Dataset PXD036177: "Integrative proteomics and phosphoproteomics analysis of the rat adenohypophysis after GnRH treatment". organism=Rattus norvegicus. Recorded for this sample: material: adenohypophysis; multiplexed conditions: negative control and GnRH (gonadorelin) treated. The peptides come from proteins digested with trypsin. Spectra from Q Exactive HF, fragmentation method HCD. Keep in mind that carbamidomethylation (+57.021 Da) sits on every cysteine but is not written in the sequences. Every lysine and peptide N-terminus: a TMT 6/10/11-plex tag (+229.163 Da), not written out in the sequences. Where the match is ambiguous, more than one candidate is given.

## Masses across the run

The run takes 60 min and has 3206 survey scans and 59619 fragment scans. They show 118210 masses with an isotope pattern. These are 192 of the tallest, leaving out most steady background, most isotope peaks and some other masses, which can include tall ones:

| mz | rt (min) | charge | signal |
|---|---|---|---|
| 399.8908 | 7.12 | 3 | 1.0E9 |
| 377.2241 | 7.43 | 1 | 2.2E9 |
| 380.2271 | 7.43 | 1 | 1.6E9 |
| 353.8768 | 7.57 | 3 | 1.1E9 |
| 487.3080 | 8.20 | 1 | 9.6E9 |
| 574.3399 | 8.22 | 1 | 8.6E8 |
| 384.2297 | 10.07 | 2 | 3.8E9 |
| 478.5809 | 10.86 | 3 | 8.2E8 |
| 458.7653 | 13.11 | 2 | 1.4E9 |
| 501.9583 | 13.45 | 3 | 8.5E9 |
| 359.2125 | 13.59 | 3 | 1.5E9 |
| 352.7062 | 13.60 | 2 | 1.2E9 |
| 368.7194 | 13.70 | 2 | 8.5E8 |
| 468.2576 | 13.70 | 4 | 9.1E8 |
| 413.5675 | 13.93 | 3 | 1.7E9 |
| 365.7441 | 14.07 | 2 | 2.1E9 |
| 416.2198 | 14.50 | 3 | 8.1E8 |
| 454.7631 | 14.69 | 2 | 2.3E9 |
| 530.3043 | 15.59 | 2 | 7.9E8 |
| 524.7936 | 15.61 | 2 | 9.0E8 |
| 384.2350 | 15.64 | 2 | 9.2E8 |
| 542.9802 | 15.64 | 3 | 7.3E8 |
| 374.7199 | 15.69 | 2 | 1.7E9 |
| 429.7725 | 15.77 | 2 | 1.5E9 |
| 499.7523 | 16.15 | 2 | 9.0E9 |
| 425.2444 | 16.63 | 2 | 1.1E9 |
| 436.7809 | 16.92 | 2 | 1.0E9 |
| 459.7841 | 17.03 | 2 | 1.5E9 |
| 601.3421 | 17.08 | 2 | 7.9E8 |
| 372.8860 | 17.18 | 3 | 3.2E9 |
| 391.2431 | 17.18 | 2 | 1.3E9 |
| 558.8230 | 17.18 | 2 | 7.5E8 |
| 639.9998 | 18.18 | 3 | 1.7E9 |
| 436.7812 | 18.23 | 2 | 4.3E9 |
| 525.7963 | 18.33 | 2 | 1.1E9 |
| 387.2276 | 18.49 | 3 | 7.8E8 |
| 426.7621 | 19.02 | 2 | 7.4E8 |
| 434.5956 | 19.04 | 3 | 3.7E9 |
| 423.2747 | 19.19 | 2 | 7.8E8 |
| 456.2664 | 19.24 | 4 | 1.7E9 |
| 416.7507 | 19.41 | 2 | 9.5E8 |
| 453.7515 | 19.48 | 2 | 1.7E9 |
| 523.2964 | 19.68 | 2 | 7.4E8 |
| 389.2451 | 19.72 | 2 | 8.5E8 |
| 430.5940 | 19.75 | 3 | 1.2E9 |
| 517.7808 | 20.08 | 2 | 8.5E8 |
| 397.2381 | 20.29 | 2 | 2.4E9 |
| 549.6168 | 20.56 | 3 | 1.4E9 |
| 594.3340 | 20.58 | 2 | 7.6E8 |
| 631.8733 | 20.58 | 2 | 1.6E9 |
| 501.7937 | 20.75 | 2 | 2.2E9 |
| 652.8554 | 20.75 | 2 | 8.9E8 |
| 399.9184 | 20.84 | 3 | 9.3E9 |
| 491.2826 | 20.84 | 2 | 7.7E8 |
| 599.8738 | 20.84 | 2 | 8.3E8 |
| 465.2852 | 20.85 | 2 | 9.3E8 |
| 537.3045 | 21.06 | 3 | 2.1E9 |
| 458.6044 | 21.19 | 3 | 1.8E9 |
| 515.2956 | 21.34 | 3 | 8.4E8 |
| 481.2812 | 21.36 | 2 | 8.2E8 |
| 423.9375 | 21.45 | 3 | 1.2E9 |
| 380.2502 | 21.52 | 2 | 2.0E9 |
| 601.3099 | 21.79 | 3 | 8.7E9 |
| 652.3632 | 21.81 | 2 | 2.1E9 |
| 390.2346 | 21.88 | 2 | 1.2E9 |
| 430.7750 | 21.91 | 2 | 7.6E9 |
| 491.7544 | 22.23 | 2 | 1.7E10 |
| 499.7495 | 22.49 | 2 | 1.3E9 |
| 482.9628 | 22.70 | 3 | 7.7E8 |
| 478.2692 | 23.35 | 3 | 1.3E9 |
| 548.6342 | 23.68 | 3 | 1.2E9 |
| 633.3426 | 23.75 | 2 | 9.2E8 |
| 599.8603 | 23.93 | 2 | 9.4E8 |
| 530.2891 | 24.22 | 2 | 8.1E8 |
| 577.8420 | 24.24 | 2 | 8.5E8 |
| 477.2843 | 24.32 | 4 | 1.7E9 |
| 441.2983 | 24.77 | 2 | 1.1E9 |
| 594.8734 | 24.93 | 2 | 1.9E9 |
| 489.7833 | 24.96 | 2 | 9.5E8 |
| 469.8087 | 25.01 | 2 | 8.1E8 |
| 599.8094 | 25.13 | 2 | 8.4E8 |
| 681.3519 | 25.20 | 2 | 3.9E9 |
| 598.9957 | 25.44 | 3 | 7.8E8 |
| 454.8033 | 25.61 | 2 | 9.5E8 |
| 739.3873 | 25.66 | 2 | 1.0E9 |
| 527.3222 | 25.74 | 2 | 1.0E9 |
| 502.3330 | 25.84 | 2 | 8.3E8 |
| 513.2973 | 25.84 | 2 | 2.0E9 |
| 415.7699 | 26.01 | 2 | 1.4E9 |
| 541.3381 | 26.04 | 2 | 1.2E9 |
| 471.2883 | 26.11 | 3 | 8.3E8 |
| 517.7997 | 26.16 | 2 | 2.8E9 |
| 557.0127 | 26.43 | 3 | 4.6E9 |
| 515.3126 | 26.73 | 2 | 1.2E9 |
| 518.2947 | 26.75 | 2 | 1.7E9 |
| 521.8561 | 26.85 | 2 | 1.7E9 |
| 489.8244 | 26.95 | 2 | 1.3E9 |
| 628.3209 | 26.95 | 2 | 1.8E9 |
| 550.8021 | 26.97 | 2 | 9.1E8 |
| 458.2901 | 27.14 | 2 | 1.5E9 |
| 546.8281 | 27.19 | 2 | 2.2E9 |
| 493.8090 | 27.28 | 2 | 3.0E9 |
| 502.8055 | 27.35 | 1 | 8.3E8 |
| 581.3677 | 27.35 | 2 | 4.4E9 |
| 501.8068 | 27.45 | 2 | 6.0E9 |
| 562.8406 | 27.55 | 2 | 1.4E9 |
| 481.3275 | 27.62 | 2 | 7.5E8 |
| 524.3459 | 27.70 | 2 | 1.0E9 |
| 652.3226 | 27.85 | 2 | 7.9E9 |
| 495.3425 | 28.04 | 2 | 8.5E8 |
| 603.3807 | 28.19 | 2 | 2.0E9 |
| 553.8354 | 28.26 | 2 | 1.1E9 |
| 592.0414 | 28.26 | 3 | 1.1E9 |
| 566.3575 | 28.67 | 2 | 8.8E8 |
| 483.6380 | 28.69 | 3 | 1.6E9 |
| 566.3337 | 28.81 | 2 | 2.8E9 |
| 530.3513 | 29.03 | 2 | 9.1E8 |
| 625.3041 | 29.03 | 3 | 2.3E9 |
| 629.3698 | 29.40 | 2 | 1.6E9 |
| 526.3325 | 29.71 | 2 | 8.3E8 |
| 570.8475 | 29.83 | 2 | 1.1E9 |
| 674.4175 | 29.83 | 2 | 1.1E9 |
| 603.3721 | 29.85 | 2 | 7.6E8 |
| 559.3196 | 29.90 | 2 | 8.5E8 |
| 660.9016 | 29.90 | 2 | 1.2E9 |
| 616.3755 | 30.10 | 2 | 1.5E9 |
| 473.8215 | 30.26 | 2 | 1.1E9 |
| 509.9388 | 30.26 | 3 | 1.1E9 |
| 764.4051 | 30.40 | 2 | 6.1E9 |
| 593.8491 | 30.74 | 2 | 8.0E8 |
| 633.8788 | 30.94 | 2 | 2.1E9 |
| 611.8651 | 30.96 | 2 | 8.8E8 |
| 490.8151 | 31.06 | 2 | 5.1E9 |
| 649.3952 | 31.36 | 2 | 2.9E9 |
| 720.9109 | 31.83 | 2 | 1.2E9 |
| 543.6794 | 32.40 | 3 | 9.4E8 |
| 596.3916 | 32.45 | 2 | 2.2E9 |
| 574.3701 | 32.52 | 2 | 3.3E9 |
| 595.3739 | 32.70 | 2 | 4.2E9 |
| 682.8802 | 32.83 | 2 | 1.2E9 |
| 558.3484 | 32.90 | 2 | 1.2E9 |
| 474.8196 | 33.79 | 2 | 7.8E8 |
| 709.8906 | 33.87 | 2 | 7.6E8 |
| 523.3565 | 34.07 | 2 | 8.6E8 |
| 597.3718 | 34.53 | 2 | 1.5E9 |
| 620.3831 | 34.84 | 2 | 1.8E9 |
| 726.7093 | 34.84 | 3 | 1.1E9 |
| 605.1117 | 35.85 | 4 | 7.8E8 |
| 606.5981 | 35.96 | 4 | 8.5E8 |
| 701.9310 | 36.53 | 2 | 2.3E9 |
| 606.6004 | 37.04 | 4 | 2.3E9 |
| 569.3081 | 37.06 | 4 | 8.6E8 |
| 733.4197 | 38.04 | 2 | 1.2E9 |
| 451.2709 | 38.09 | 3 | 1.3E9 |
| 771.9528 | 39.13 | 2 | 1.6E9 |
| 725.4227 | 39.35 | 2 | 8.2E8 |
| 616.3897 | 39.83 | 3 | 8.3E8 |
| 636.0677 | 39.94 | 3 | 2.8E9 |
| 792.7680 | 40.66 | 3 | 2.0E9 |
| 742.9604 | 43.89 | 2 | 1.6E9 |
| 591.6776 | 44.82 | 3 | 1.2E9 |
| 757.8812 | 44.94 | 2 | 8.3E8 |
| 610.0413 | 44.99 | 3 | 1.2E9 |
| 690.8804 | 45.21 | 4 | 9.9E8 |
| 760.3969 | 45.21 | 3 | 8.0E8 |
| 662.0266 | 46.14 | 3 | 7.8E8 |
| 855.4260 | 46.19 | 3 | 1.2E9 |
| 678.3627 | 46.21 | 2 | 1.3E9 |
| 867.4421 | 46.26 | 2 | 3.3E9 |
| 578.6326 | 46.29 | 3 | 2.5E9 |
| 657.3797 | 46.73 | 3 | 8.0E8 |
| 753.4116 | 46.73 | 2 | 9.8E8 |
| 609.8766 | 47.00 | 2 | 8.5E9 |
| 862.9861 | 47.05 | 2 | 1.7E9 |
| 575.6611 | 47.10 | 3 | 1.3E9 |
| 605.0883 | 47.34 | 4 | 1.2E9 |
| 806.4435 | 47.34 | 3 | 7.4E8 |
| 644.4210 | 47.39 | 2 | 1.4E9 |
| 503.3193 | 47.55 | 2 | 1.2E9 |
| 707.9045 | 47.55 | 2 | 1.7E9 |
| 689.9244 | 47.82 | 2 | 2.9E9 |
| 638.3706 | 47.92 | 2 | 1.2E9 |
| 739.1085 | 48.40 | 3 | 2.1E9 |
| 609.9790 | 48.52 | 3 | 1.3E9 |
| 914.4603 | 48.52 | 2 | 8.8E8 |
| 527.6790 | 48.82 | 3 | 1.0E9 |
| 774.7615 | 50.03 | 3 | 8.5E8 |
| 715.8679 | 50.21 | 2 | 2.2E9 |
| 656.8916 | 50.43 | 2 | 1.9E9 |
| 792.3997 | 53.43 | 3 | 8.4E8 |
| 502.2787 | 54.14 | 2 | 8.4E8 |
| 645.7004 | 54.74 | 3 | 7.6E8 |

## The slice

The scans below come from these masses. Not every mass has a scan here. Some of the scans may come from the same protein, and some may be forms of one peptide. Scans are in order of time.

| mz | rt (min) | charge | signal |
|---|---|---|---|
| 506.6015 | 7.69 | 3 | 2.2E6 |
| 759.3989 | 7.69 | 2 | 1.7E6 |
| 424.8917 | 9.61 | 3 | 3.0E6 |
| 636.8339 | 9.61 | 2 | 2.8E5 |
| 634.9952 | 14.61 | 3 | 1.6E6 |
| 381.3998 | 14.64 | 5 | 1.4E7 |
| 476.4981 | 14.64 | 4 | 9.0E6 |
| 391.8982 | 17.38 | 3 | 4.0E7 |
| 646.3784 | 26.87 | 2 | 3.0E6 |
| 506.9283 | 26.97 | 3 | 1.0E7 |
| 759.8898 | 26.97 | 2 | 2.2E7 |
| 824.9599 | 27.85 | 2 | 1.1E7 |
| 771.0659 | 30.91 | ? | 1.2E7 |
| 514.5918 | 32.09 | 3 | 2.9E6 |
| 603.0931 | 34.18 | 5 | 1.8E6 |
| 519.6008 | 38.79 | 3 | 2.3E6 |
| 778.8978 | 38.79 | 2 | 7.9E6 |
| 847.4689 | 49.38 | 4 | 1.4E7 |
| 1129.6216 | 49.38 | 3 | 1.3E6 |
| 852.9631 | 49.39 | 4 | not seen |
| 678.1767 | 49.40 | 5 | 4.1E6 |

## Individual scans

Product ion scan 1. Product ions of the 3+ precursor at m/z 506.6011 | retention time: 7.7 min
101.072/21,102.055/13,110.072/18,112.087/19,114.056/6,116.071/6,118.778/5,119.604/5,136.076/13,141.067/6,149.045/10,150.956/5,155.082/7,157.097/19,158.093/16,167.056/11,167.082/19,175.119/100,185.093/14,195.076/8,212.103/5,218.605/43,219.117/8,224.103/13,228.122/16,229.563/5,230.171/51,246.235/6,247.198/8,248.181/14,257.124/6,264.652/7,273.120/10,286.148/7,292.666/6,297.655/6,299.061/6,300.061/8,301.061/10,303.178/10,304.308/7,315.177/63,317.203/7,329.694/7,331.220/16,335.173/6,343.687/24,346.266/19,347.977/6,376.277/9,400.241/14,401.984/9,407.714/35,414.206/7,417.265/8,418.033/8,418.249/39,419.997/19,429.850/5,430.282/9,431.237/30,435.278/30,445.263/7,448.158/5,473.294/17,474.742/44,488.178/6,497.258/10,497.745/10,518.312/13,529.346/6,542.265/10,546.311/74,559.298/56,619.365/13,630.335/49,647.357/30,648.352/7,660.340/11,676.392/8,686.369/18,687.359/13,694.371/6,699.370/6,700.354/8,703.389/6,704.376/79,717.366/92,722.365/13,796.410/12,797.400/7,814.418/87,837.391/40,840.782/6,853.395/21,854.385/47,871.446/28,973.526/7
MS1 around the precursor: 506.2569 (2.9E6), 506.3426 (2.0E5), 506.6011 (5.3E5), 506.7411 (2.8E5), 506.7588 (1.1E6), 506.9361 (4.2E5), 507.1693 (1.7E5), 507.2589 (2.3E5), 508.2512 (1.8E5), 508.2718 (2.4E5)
Fragment ions:
175.119  y1
717.366  y6
814.418  y7
704.376  b5
546.311  b3
559.298  y4
230.171  intact tag
630.335  y5
418.249  b2
407.714  y7++
431.237  y3
647.357  b4
871.446  y8
101.072  Imm-Q
112.087  Imm-R-NH3
157.097  int. PS-CO
167.082  int. PS-H2O
686.369  b5-H2O
158.093  y1-NH3
331.220  b1
400.241  b2-H2O
185.093  int. PS
619.365  a4
518.312  a3
687.359  b5-NH3
796.410  y7-H2O
303.178  y2
542.265  y4-NH3
286.148  y2-NH3
414.206  y3-NH3
797.400  y7-NH3
155.082  int. GP
257.124  int. QQ
Top hit: TSQTGPSAQQQR, very strong, 99%
Protein: Calcium-responsive transcription coactivator (Ss18l1, Q91XJ0)

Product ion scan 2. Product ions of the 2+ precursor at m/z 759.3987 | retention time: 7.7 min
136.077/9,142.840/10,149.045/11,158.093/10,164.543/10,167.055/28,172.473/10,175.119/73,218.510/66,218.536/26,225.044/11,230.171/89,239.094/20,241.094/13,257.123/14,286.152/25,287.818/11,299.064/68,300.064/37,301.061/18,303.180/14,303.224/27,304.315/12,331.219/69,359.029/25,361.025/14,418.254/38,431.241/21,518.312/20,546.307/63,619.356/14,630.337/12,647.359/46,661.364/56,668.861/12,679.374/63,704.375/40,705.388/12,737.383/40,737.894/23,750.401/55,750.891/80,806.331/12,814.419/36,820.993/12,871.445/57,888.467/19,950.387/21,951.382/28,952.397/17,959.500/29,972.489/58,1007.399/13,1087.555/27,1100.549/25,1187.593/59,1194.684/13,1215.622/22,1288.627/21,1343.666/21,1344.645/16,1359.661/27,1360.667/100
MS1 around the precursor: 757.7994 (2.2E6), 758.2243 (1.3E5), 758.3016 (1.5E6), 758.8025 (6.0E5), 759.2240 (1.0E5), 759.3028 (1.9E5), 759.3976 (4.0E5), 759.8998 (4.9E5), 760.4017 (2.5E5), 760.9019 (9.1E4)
The same neutral mass as scan 1, in a different charge state and at about the same time. Recurring here: that scan's b4, b5, y1, y2, y3, y5, y7 and y8.
Fragment ions:
230.171  intact tag
750.891  parent-NH3++
175.119  y1
331.219  b1
546.307  b3
1187.593  y11
972.489  y9
871.445  y8
750.401  parent-H2O++
647.359  b4
704.375  b5
418.254  b2
814.419  y7
959.500  b8
1087.555  b9
303.224  a1
1100.549  y10
286.152  y2-NH3
1215.622  b10
1343.666  b11
431.241  y3
518.312  a3
888.467  b7
257.123  int. QQ
303.180  y2
630.337  y5
158.093  y1-NH3
Top hit: TSQTGPSAQQQR, very strong, 99%
Protein: Calcium-responsive transcription coactivator (Ss18l1, Q91XJ0)

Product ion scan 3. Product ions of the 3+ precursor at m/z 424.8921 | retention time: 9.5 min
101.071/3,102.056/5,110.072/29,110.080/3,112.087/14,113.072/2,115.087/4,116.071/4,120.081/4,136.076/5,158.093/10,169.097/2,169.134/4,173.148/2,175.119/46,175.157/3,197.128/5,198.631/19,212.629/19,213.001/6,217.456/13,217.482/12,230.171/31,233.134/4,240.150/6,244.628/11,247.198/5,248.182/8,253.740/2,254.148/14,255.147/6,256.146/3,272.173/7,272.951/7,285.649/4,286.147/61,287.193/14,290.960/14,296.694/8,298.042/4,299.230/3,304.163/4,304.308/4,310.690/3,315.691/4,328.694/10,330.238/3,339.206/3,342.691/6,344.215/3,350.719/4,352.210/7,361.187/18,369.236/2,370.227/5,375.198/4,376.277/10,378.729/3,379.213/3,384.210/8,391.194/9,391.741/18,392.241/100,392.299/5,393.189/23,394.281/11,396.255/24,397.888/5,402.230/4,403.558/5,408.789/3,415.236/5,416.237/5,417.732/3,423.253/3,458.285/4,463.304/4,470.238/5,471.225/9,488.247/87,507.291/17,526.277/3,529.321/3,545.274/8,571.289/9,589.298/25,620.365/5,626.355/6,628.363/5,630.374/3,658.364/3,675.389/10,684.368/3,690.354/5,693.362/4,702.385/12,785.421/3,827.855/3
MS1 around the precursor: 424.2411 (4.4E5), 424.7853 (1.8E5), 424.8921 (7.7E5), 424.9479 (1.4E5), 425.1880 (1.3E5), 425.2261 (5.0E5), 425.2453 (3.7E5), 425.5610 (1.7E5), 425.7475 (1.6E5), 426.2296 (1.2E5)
Fragment ions:
488.247  y4
286.147  b3++
175.119  y1
230.171  intact tag
110.072  Imm-H
589.298  y5
396.255  a2
212.629  b2++
507.291  b3-CH4SO
287.193  b1
112.087  Imm-R-NH3
702.385  y6
244.628  y4++
158.093  y1-NH3
471.225  y4-NH3
571.289  b3
391.194  y3
384.210  b5-H2O++
342.691  b4++
403.558  parent-CH4SO+++
102.056  Imm-E
470.238  y4-H2O
304.163  y2
684.368  b4
785.421  b5
Top hit: GHM[Oxidation]LTPSER, very strong, 99%
Protein: Propionyl-CoA carboxylase alpha chain, mitochondrial (Pcca, P14882)

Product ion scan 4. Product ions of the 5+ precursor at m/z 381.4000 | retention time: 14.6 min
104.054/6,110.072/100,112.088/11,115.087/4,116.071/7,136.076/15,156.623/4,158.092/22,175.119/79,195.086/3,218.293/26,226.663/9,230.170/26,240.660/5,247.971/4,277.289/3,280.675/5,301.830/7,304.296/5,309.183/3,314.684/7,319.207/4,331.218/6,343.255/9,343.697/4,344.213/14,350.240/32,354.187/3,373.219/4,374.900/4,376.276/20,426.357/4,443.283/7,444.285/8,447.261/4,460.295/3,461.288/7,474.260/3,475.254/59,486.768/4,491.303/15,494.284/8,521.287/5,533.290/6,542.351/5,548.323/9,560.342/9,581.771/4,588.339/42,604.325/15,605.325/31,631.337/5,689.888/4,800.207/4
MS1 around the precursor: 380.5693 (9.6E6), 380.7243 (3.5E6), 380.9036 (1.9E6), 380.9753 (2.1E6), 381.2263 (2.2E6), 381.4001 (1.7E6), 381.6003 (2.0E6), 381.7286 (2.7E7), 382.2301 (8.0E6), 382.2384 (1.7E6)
Fragment ions:
110.072  Imm-H
230.170  intact tag
376.276  y1
491.303  y2
136.076  Imm-Y
494.284  b2
314.684  y3++
331.218  b1
631.337  b3
581.771  b7++
486.768  y6++
Top hit: TYHYHCALHDK, very strong, 99%
Protein: PHD finger protein 6 (Phf6, A6KUK6)

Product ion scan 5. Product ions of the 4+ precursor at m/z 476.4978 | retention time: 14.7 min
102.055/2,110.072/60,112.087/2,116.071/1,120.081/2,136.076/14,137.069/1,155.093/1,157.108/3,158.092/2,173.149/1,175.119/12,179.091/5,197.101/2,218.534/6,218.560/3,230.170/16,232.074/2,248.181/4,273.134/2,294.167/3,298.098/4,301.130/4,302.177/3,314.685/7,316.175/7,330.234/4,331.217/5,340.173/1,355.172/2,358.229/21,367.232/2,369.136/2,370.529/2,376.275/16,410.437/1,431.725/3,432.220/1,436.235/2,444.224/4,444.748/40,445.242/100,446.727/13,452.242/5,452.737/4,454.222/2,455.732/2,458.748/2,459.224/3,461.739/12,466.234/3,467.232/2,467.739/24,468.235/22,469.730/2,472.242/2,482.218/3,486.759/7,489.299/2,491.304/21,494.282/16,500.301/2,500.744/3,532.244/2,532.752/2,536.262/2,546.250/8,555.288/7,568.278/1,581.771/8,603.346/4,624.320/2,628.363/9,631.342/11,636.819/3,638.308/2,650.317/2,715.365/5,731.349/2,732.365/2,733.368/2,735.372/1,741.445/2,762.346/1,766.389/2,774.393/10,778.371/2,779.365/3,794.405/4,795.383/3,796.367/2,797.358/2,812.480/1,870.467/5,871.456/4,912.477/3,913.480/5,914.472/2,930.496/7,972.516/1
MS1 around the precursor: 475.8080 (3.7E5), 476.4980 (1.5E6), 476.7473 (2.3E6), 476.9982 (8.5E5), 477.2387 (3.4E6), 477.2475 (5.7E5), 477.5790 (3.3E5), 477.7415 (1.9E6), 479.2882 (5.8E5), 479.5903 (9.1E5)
Same neutral mass as scan 4, at another charge and at about the same time. The peaks in common include that scan's b1, b2, b3, b7++, y1, y2, y3++ and y6++.
Fragment ions:
110.072  Imm-H
491.304  y2
376.275  y1
494.282  b2
230.170  intact tag
136.076  Imm-Y
631.342  b3
628.363  y3
546.250  b6++
581.771  b7++
555.288  y7++
316.175  b3++
314.685  y3++
486.759  y6++
331.217  b1
794.405  b4
603.346  a3
636.819  y8++
466.234  b5++
482.218  int. HCAL
638.308  b8++
778.371  y10-NH3++
472.242  parent-NH3++++
370.529  y7+++
369.136  int. HCA
741.445  y4
972.516  y6
812.480  y5
Top hit: TYHYHCALHDK, very strong, 99%
Protein: PHD finger protein 6 (Phf6, A6KUK6)

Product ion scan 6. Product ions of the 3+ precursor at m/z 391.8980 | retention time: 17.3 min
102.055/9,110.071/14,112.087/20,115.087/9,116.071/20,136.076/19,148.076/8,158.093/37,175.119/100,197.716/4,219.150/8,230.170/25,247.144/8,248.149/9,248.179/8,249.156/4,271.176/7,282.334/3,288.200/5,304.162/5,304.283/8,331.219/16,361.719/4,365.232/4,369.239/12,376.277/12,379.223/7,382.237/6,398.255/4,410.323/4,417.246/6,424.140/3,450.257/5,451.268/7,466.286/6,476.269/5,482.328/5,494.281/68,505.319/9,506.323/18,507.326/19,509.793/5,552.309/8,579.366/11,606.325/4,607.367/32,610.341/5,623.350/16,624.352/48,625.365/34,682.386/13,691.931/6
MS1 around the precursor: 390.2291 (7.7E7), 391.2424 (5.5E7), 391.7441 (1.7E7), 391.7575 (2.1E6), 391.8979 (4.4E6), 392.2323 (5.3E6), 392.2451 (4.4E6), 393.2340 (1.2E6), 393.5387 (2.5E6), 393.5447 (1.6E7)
Fragment ions: none
Top hit: no peptide assigned

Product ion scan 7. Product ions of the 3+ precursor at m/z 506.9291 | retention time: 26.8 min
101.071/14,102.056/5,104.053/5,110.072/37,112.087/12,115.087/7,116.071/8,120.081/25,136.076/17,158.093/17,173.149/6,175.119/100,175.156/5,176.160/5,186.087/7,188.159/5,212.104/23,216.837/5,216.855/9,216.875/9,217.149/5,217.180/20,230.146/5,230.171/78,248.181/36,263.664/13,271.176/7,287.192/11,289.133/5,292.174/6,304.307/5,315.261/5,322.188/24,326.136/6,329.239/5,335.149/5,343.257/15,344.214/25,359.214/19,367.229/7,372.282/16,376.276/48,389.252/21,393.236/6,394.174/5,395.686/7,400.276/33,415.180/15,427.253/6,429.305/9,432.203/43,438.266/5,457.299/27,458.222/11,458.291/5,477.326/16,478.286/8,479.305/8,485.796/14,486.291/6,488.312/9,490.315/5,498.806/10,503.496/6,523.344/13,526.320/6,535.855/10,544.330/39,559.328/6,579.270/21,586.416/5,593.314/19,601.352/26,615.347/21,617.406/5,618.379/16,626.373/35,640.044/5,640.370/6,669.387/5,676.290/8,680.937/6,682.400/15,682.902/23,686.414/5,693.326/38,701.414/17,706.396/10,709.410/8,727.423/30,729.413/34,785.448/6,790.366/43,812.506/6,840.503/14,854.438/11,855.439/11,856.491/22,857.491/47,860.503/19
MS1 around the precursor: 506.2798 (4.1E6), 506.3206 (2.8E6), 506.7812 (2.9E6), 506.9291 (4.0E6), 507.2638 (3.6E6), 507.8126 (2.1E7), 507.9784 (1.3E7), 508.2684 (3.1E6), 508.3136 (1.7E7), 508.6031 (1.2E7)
Fragment ions:
175.119  y1
230.171  intact tag
790.366  y6
432.203  y3
544.330  b3
729.413  b5
457.299  b2
601.352  b4
120.081  Imm-F
344.214  b1
579.270  y4
158.093  y1-NH3
701.414  a5
415.180  y3-NH3
101.071  Imm-Q
112.087  Imm-R-NH3
429.305  a2
676.290  y5-NH3
395.686  y6++
526.320  b3-H2O
335.149  y2
Top hit: NLSGQPNFPCR, very strong, 99%
Protein: Transmembrane 9 superfamily member (Tm9sf3, D3ZUD8)

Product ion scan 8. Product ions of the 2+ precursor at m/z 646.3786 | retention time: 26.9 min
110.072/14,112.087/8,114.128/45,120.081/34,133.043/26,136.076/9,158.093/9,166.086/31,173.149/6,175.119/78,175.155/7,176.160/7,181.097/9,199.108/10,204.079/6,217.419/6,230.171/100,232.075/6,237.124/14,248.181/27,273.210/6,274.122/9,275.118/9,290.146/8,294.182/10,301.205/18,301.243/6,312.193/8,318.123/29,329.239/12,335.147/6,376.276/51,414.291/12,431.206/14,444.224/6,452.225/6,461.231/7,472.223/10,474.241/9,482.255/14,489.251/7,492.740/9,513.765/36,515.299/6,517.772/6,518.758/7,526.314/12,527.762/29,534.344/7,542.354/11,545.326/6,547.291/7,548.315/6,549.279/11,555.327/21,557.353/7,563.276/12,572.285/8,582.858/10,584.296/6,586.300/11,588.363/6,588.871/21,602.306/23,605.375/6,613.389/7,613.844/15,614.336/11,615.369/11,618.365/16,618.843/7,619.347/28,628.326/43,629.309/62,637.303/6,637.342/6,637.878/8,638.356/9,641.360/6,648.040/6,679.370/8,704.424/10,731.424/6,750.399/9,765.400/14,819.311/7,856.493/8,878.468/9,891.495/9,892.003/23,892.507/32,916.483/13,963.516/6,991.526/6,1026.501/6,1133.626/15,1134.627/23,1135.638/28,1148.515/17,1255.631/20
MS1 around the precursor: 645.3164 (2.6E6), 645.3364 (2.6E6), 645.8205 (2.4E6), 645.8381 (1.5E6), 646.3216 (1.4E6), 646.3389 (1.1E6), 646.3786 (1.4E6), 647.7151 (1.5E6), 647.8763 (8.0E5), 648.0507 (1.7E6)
Fragment ions:
230.171  intact tag
376.276  y1
301.205  b1
916.483  b7
414.291  b2
542.354  b3
750.399  y5
878.468  y6
679.370  y4
613.389  b4
273.210  a1
991.526  y7
548.315  y3
Top hit: AIQAMGDK, moderate, 75%
Protein: Propionyl-CoA carboxylase alpha chain, mitochondrial (Pcca, P14882), if the peptide is right

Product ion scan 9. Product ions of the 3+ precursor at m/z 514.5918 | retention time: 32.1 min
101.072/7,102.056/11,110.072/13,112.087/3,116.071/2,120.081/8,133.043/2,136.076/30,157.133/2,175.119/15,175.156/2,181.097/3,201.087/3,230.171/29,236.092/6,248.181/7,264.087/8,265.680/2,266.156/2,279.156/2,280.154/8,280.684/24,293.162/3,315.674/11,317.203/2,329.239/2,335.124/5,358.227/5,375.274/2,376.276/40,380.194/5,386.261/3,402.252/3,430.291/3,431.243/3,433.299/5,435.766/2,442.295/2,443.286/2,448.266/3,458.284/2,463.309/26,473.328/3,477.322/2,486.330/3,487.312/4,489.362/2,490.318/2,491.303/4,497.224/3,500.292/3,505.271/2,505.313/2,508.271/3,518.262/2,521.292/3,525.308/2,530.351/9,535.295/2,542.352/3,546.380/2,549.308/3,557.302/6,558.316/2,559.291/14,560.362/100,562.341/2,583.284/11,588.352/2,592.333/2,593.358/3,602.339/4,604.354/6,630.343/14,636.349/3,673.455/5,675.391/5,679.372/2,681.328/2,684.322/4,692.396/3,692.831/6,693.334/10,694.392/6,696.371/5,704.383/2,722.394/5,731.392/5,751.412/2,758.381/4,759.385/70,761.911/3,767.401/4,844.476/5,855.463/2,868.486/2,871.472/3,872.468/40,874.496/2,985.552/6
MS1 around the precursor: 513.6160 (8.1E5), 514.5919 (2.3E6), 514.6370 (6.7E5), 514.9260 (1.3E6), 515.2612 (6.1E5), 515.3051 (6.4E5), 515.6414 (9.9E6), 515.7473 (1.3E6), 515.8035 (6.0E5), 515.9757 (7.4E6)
Fragment ions: none
Top hit: no reliable match

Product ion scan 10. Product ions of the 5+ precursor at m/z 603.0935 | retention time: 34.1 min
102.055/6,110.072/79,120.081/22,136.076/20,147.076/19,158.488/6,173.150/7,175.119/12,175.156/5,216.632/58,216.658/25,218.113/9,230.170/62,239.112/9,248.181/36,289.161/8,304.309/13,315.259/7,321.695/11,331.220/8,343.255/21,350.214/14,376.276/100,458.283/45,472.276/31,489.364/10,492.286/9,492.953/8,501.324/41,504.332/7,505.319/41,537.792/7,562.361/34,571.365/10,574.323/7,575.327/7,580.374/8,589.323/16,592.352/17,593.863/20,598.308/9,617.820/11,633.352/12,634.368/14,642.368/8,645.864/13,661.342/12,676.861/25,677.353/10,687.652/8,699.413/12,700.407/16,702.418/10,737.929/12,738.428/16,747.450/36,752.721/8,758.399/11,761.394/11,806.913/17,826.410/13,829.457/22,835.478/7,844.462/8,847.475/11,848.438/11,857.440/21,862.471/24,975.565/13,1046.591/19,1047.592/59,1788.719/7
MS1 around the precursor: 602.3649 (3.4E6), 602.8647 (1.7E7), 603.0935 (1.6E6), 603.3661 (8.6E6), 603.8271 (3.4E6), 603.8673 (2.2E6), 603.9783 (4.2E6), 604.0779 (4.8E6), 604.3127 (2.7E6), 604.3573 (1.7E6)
Fragment ions: none
Top hit: none found

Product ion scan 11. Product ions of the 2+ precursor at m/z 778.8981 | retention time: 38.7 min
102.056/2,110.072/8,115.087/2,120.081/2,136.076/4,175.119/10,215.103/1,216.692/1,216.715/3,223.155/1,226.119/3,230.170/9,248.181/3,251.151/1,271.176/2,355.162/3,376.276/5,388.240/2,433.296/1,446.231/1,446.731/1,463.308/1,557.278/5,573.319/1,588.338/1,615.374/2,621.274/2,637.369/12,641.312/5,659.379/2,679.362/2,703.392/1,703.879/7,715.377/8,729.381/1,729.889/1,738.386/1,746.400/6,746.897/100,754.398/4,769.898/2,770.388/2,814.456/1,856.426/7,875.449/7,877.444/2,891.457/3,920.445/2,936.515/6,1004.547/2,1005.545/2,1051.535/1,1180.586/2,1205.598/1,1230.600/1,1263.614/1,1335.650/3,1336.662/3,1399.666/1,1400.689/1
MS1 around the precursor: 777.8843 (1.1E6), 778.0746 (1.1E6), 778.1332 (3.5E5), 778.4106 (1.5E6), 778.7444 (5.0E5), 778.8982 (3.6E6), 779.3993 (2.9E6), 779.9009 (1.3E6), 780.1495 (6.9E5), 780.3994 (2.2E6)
Fragment ions:
746.897  parent-CH4SO++
637.369  y5
175.119  y1
230.170  intact tag
856.426  b6-CH4SO
936.515  y8
557.278  b3-CH4SO
136.076  Imm-Y
770.388  parent-NH3++
769.898  parent-H2O++
1180.586  y10
102.056  Imm-E
271.176  y2-NH3
621.274  b3
1205.598  b9-CH4SO
1051.535  y9
Top hit: M[Oxidation]EDALDSYVIR, very strong, 99%
Protein: Propionyl-CoA carboxylase alpha chain, mitochondrial (Pcca, P14882)
Another precursor seems to contribute: MNLASEPQEVLHIGSAHNR (3+, m/z 778.08): b3 588.338, y6 641.312, b4 659.379, y7 754.398, b6 875.449, y8 891.457

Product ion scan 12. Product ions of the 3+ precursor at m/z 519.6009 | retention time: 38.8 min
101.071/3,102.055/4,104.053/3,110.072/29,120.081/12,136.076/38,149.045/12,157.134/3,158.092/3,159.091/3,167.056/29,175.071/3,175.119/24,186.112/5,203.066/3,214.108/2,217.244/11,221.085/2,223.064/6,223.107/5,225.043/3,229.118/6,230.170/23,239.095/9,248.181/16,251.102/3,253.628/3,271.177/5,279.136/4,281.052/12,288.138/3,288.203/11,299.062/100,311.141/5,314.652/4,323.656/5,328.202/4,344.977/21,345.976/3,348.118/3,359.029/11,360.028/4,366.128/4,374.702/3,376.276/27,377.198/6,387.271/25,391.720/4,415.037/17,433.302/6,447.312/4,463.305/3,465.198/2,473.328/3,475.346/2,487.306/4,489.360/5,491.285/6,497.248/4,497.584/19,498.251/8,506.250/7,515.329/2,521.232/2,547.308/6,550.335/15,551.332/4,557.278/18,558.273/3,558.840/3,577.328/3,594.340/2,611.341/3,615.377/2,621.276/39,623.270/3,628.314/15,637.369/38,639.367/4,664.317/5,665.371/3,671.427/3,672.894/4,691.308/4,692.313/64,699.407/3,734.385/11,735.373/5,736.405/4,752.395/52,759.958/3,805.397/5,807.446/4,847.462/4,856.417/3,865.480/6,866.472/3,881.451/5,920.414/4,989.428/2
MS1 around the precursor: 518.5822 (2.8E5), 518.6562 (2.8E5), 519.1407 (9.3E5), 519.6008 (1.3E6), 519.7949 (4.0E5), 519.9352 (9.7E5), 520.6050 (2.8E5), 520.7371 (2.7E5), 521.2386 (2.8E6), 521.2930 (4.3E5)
Same neutral mass as scan 11, in a different charge state and at about the same time. Recurring here: scan 11's b3, y1 and y5.
Fragment ions:
692.313  b4
752.395  y6
621.276  b3
136.076  Imm-Y
637.369  y5
387.271  y3
175.119  y1
230.170  intact tag
557.278  b3-CH4SO
628.314  b4-CH4SO
550.335  y4
734.385  y6-H2O
288.203  y2
506.250  b2
865.480  y7
735.373  y6-NH3
271.177  y2-NH3
664.317  a4
805.397  b5
102.055  Imm-E
366.128  int. DSY
847.462  y7-H2O
104.053  Imm-M
348.118  int. DSY-H2O
158.092  y1-NH3
465.198  int. DSYV
Top hit: M[Oxidation]EDALDSYVIR, very strong, 99%
Protein: Propionyl-CoA carboxylase alpha chain, mitochondrial (Pcca, P14882)

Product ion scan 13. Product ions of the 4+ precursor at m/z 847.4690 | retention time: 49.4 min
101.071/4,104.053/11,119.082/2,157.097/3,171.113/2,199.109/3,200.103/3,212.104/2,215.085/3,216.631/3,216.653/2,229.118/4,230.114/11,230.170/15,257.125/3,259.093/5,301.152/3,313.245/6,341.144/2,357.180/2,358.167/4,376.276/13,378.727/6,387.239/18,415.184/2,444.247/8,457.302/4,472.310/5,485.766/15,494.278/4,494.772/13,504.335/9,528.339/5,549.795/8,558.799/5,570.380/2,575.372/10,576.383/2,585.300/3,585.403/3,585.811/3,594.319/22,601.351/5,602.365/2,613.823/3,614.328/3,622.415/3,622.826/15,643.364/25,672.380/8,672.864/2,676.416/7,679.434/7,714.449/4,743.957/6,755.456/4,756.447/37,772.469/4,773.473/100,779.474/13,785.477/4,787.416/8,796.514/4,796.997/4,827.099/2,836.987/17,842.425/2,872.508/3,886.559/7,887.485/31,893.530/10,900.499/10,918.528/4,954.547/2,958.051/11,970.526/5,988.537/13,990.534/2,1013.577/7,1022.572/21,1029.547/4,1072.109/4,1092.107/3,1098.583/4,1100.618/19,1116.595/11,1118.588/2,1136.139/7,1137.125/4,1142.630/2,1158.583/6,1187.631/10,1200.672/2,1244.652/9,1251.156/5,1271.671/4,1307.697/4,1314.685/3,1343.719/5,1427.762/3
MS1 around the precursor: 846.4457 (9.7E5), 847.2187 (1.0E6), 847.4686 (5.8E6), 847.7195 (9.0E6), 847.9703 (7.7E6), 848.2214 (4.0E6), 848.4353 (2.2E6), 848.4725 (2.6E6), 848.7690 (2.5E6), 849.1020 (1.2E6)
Fragment ions:
773.473  y5
756.447  b5
887.485  b6
643.364  b4
1022.572  y14++
1100.618  y16++
387.239  y5++
836.987  y11++
230.170  intact tag
988.537  b7
376.276  y1
779.474  y10++
958.051  y13++
1116.595  b8
230.114  int. TQ
104.053  Imm-M
893.530  y12++
1187.631  b9
575.372  y3
1244.652  b10
504.335  y2
1136.139  y17++
676.416  y4
1013.577  y14-H2O++
679.434  y8++
886.559  y6
743.957  y9++
378.727  y5-NH3++
1251.156  b19++
601.351  int. ENK
970.526  b7-H2O
1343.719  b11
528.339  b3
259.093  int. EE
472.310  int. NK
1307.697  b20++
101.071  Imm-Q
755.456  y5-H2O
1072.109  y15++
229.118  int. DL
1098.583  b8-H2O
457.302  b2
200.103  int. QA
301.152  int. TQA
1092.107  y16-NH3++
199.109  int. PT
157.097  int. GV
622.415  y7++
257.125  int. QAG
357.180  int. AGVE
171.113  int. PT-CO
415.184  int. GVEE
212.104  int. TQ-H2O
Top hit: NIADLMTQAGVEELDAENKIPTAQK, very strong, 99%
Protein: Heat shock factor-binding protein 1 (Hsbp1, Q8K3X8)

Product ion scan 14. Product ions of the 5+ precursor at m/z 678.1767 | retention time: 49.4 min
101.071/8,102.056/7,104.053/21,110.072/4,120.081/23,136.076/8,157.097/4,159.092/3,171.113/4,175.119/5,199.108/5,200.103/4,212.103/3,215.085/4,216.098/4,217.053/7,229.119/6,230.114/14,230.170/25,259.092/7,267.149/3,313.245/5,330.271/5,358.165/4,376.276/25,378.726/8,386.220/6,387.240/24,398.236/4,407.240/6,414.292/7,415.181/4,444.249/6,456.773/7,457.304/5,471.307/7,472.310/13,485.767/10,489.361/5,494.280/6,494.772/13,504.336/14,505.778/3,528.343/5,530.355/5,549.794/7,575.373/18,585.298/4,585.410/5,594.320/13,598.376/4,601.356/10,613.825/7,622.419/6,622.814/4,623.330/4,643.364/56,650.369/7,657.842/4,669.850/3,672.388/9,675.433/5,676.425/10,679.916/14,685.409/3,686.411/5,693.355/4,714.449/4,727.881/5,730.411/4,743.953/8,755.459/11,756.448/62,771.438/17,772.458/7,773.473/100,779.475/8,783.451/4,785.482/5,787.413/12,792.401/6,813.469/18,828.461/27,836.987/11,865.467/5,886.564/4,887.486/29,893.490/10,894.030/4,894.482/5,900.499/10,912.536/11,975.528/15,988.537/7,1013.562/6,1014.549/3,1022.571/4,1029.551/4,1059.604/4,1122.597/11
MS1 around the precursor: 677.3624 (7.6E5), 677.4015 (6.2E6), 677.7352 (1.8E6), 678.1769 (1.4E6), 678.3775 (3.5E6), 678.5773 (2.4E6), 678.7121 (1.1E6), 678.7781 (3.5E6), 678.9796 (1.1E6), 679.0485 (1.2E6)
Same neutral mass as scan 13, at another charge and at about the same time. Recurring here: that scan's y5, y5++, y6, y7++, y9++, y10++, y11++ and y14++.
Fragment ions:
773.473  y5
756.448  b5
643.364  b4
887.486  b6
376.276  y1
230.170  intact tag
387.240  y5++
104.053  Imm-M
575.373  y3
230.114  int. TQ
504.336  y2
472.310  int. NK
755.459  y5-H2O
836.987  y11++
601.356  int. ENK
676.425  y4
672.388  int. AENK
779.475  y10++
378.726  y5-NH3++
101.071  Imm-Q
743.953  y9++
259.092  int. EE
988.537  b7
102.056  Imm-E
229.119  int. DL
622.419  y7++
1013.562  y14-H2O++
457.304  b2
199.108  int. PT
528.343  b3
171.113  int. PT-CO
1022.571  y14++
886.564  y6
358.165  int. VEE
157.097  int. GV
415.181  int. GVEE
200.103  int. QA
212.103  int. TQ-H2O
Top hit: NIADLMTQAGVEELDAENKIPTAQK, very strong, 99%
Protein: Heat shock factor-binding protein 1 (Hsbp1, Q8K3X8)
Another precursor seems to contribute: LAPSSQVFFGPALDTVR (3+, m/z 678.71): y1 175.119, b2 414.292, b4 598.376, b5 685.409, y7 771.438, b6 813.469, y8 828.461, b7 912.536, y9 975.528, b8 1059.604, y10 1122.597

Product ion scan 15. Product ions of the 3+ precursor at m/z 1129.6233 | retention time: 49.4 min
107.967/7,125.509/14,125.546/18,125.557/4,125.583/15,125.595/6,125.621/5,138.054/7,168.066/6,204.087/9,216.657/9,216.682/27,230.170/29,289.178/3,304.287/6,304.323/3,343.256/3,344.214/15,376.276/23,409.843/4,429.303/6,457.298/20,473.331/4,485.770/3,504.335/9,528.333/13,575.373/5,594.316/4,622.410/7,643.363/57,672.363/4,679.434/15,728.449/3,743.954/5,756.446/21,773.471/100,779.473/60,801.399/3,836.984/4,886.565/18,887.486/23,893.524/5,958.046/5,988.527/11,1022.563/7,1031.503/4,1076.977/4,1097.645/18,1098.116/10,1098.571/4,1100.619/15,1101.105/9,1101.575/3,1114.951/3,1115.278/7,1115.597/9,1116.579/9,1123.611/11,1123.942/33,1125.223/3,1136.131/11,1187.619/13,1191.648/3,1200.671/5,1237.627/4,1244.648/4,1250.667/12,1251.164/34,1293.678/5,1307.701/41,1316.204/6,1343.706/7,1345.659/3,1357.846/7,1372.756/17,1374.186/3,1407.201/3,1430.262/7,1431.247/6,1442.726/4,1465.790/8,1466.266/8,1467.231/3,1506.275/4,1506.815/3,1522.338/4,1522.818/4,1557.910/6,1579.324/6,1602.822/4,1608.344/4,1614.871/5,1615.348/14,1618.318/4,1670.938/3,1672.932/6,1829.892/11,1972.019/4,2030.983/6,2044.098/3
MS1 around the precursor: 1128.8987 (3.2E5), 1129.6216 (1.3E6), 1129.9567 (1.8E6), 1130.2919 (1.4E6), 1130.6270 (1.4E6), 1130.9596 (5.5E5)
The same neutral mass as scan 14, in a different charge state and at about the same time. Shared peaks include scan 14's y3, y5, y6, y7++, y9++, y10++, y11++ and y14++.
Fragment ions:
773.471  y5
779.473  y10++
643.363  b4
1307.701  b20++
1251.164  b19++
1123.942  parent-NH3+++
230.170  intact tag
376.276  y1
887.486  b6
756.446  b5
457.298  b2
886.565  y6
1372.756  y21++
679.434  y8++
344.214  b1
1100.619  y16++
528.333  b3
1187.619  b9
1250.667  y19++
1136.131  y17++
988.527  b7
1829.892  b15
1123.611  parent-H2O+++
1116.579  b8
504.335  y2
1465.790  y23++
1022.563  y14++
622.410  y7++
1357.846  y8
1343.706  b11
1430.262  y22++
1316.204  y20++
1557.910  y10
429.303  a2
1672.932  y11
743.954  y9++
893.524  y12++
575.373  y3
958.046  y13++
1098.571  b8-H2O
1506.275  b24++
1522.338  y24++
836.984  y11++
1244.648  b10
1191.648  y18-NH3++
2044.098  y14
728.449  a5
Top hit: NIADLMTQAGVEELDAENKIPTAQK, very strong, 99%
Protein: Heat shock factor-binding protein 1 (Hsbp1, Q8K3X8)

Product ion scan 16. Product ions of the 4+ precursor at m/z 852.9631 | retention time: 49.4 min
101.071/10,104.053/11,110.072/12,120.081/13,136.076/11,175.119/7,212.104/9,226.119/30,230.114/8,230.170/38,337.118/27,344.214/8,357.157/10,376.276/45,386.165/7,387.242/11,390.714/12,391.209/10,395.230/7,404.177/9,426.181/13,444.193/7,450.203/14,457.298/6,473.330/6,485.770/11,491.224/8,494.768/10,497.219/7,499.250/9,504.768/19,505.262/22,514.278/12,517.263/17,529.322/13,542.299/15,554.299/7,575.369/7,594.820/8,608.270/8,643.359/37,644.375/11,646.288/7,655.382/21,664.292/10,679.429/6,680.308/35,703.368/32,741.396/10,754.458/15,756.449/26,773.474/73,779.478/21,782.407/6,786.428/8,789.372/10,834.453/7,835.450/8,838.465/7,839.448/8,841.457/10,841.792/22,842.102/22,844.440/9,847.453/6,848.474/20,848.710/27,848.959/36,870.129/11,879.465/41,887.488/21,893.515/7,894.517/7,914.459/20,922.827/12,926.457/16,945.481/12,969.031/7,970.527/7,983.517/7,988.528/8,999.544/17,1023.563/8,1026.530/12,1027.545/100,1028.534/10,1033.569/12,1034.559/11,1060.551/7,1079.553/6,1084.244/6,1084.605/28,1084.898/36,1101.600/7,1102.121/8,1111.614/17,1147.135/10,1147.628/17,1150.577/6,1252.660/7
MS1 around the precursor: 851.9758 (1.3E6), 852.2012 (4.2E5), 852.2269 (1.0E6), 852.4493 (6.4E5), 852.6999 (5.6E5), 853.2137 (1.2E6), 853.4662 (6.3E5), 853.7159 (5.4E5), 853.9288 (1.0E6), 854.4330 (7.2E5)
Against scan 15, the neutral mass is about 21.98 Da heavier. The peaks in common include scan 15's b5, b6, b7, y1, y3, y5, y8++ and y10++. Moved by the same mass, divided by the ion's charge: that scan's y13++ to 969.031, y14++ to 1033.569, y16++ to 1111.614, y17++ to 1147.135.
Fragment ions:
773.474  y5
376.276  y1
230.170  intact tag
643.359  b4
848.959  parent-NH3++++ iso1
848.710  parent-NH3++++
756.449  b5
841.792  y19+++ iso1
887.488  b6
779.478  y10++
848.474  parent-H2O++++
1111.614  y16++
1147.628  y17++ iso1
1033.569  y14++
922.827  y21+++
104.053  Imm-M
387.242  y5++
841.457  y19+++
1147.135  y17++
101.071  Imm-Q
741.396  y16+++
839.448  y11-NH3++
988.528  b7
344.214  b1
969.031  y13++
575.369  y3
970.527  b7-H2O
1252.660  y19-H2O++
679.429  y8++
457.298  b2
Top hit: NIADLMTQAGVEELDAENKIPTAQK plus a sodium ion in place of a proton (+21.982 Da), site not determined, strong, 90%
Protein: Heat shock factor-binding protein 1 (Hsbp1, Q8K3X8)

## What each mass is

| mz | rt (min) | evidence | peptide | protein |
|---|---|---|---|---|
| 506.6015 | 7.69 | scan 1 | TSQTGPSAQQQR | Ss18l1 |
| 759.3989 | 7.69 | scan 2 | TSQTGPSAQQQR | Ss18l1 |
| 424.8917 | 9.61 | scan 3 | GHM[Oxidation]LTPSER | Pcca |
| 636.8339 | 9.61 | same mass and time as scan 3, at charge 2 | GHM[Oxidation]LTPSER | Pcca |
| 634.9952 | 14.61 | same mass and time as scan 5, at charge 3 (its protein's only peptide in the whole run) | TYHYHCALHDK | Phf6 (rests on one peptide) |
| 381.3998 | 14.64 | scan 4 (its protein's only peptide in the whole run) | TYHYHCALHDK | Phf6 (rests on one peptide) |
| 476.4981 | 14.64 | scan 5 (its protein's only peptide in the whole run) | TYHYHCALHDK | Phf6 (rests on one peptide) |
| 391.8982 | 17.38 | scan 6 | unassigned | - |
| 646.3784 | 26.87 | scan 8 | AIQAMGDK (uncertain) | Pcca, if the peptide is right |
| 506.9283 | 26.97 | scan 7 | NLSGQPNFPCR | Tm9sf3 |
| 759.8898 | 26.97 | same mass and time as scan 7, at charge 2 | NLSGQPNFPCR | Tm9sf3 |
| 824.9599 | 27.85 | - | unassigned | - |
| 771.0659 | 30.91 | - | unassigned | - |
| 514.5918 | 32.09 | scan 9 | unassigned | - |
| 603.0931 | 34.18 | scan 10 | unassigned | - |
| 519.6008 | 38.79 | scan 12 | M[Oxidation]EDALDSYVIR | Pcca |
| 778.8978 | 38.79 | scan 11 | M[Oxidation]EDALDSYVIR | Pcca |
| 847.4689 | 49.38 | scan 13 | NIADLMTQAGVEELDAENKIPTAQK | Hsbp1 |
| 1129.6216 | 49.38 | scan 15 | NIADLMTQAGVEELDAENKIPTAQK | Hsbp1 |
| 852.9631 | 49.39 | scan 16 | NIADLMTQAGVEELDAENKIPTAQK plus a sodium ion in place of a proton (+21.982 Da), site not determined | Hsbp1 |
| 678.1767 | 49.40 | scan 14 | NIADLMTQAGVEELDAENKIPTAQK | Hsbp1 |

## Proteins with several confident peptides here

- Scans 3, 11 and 12: 2 peptides of Propionyl-CoA carboxylase alpha chain, mitochondrial (Pcca, P14882). These scans cover residues 475-485 and 523-531 of its 737 residues. Scan 8 may belong here too.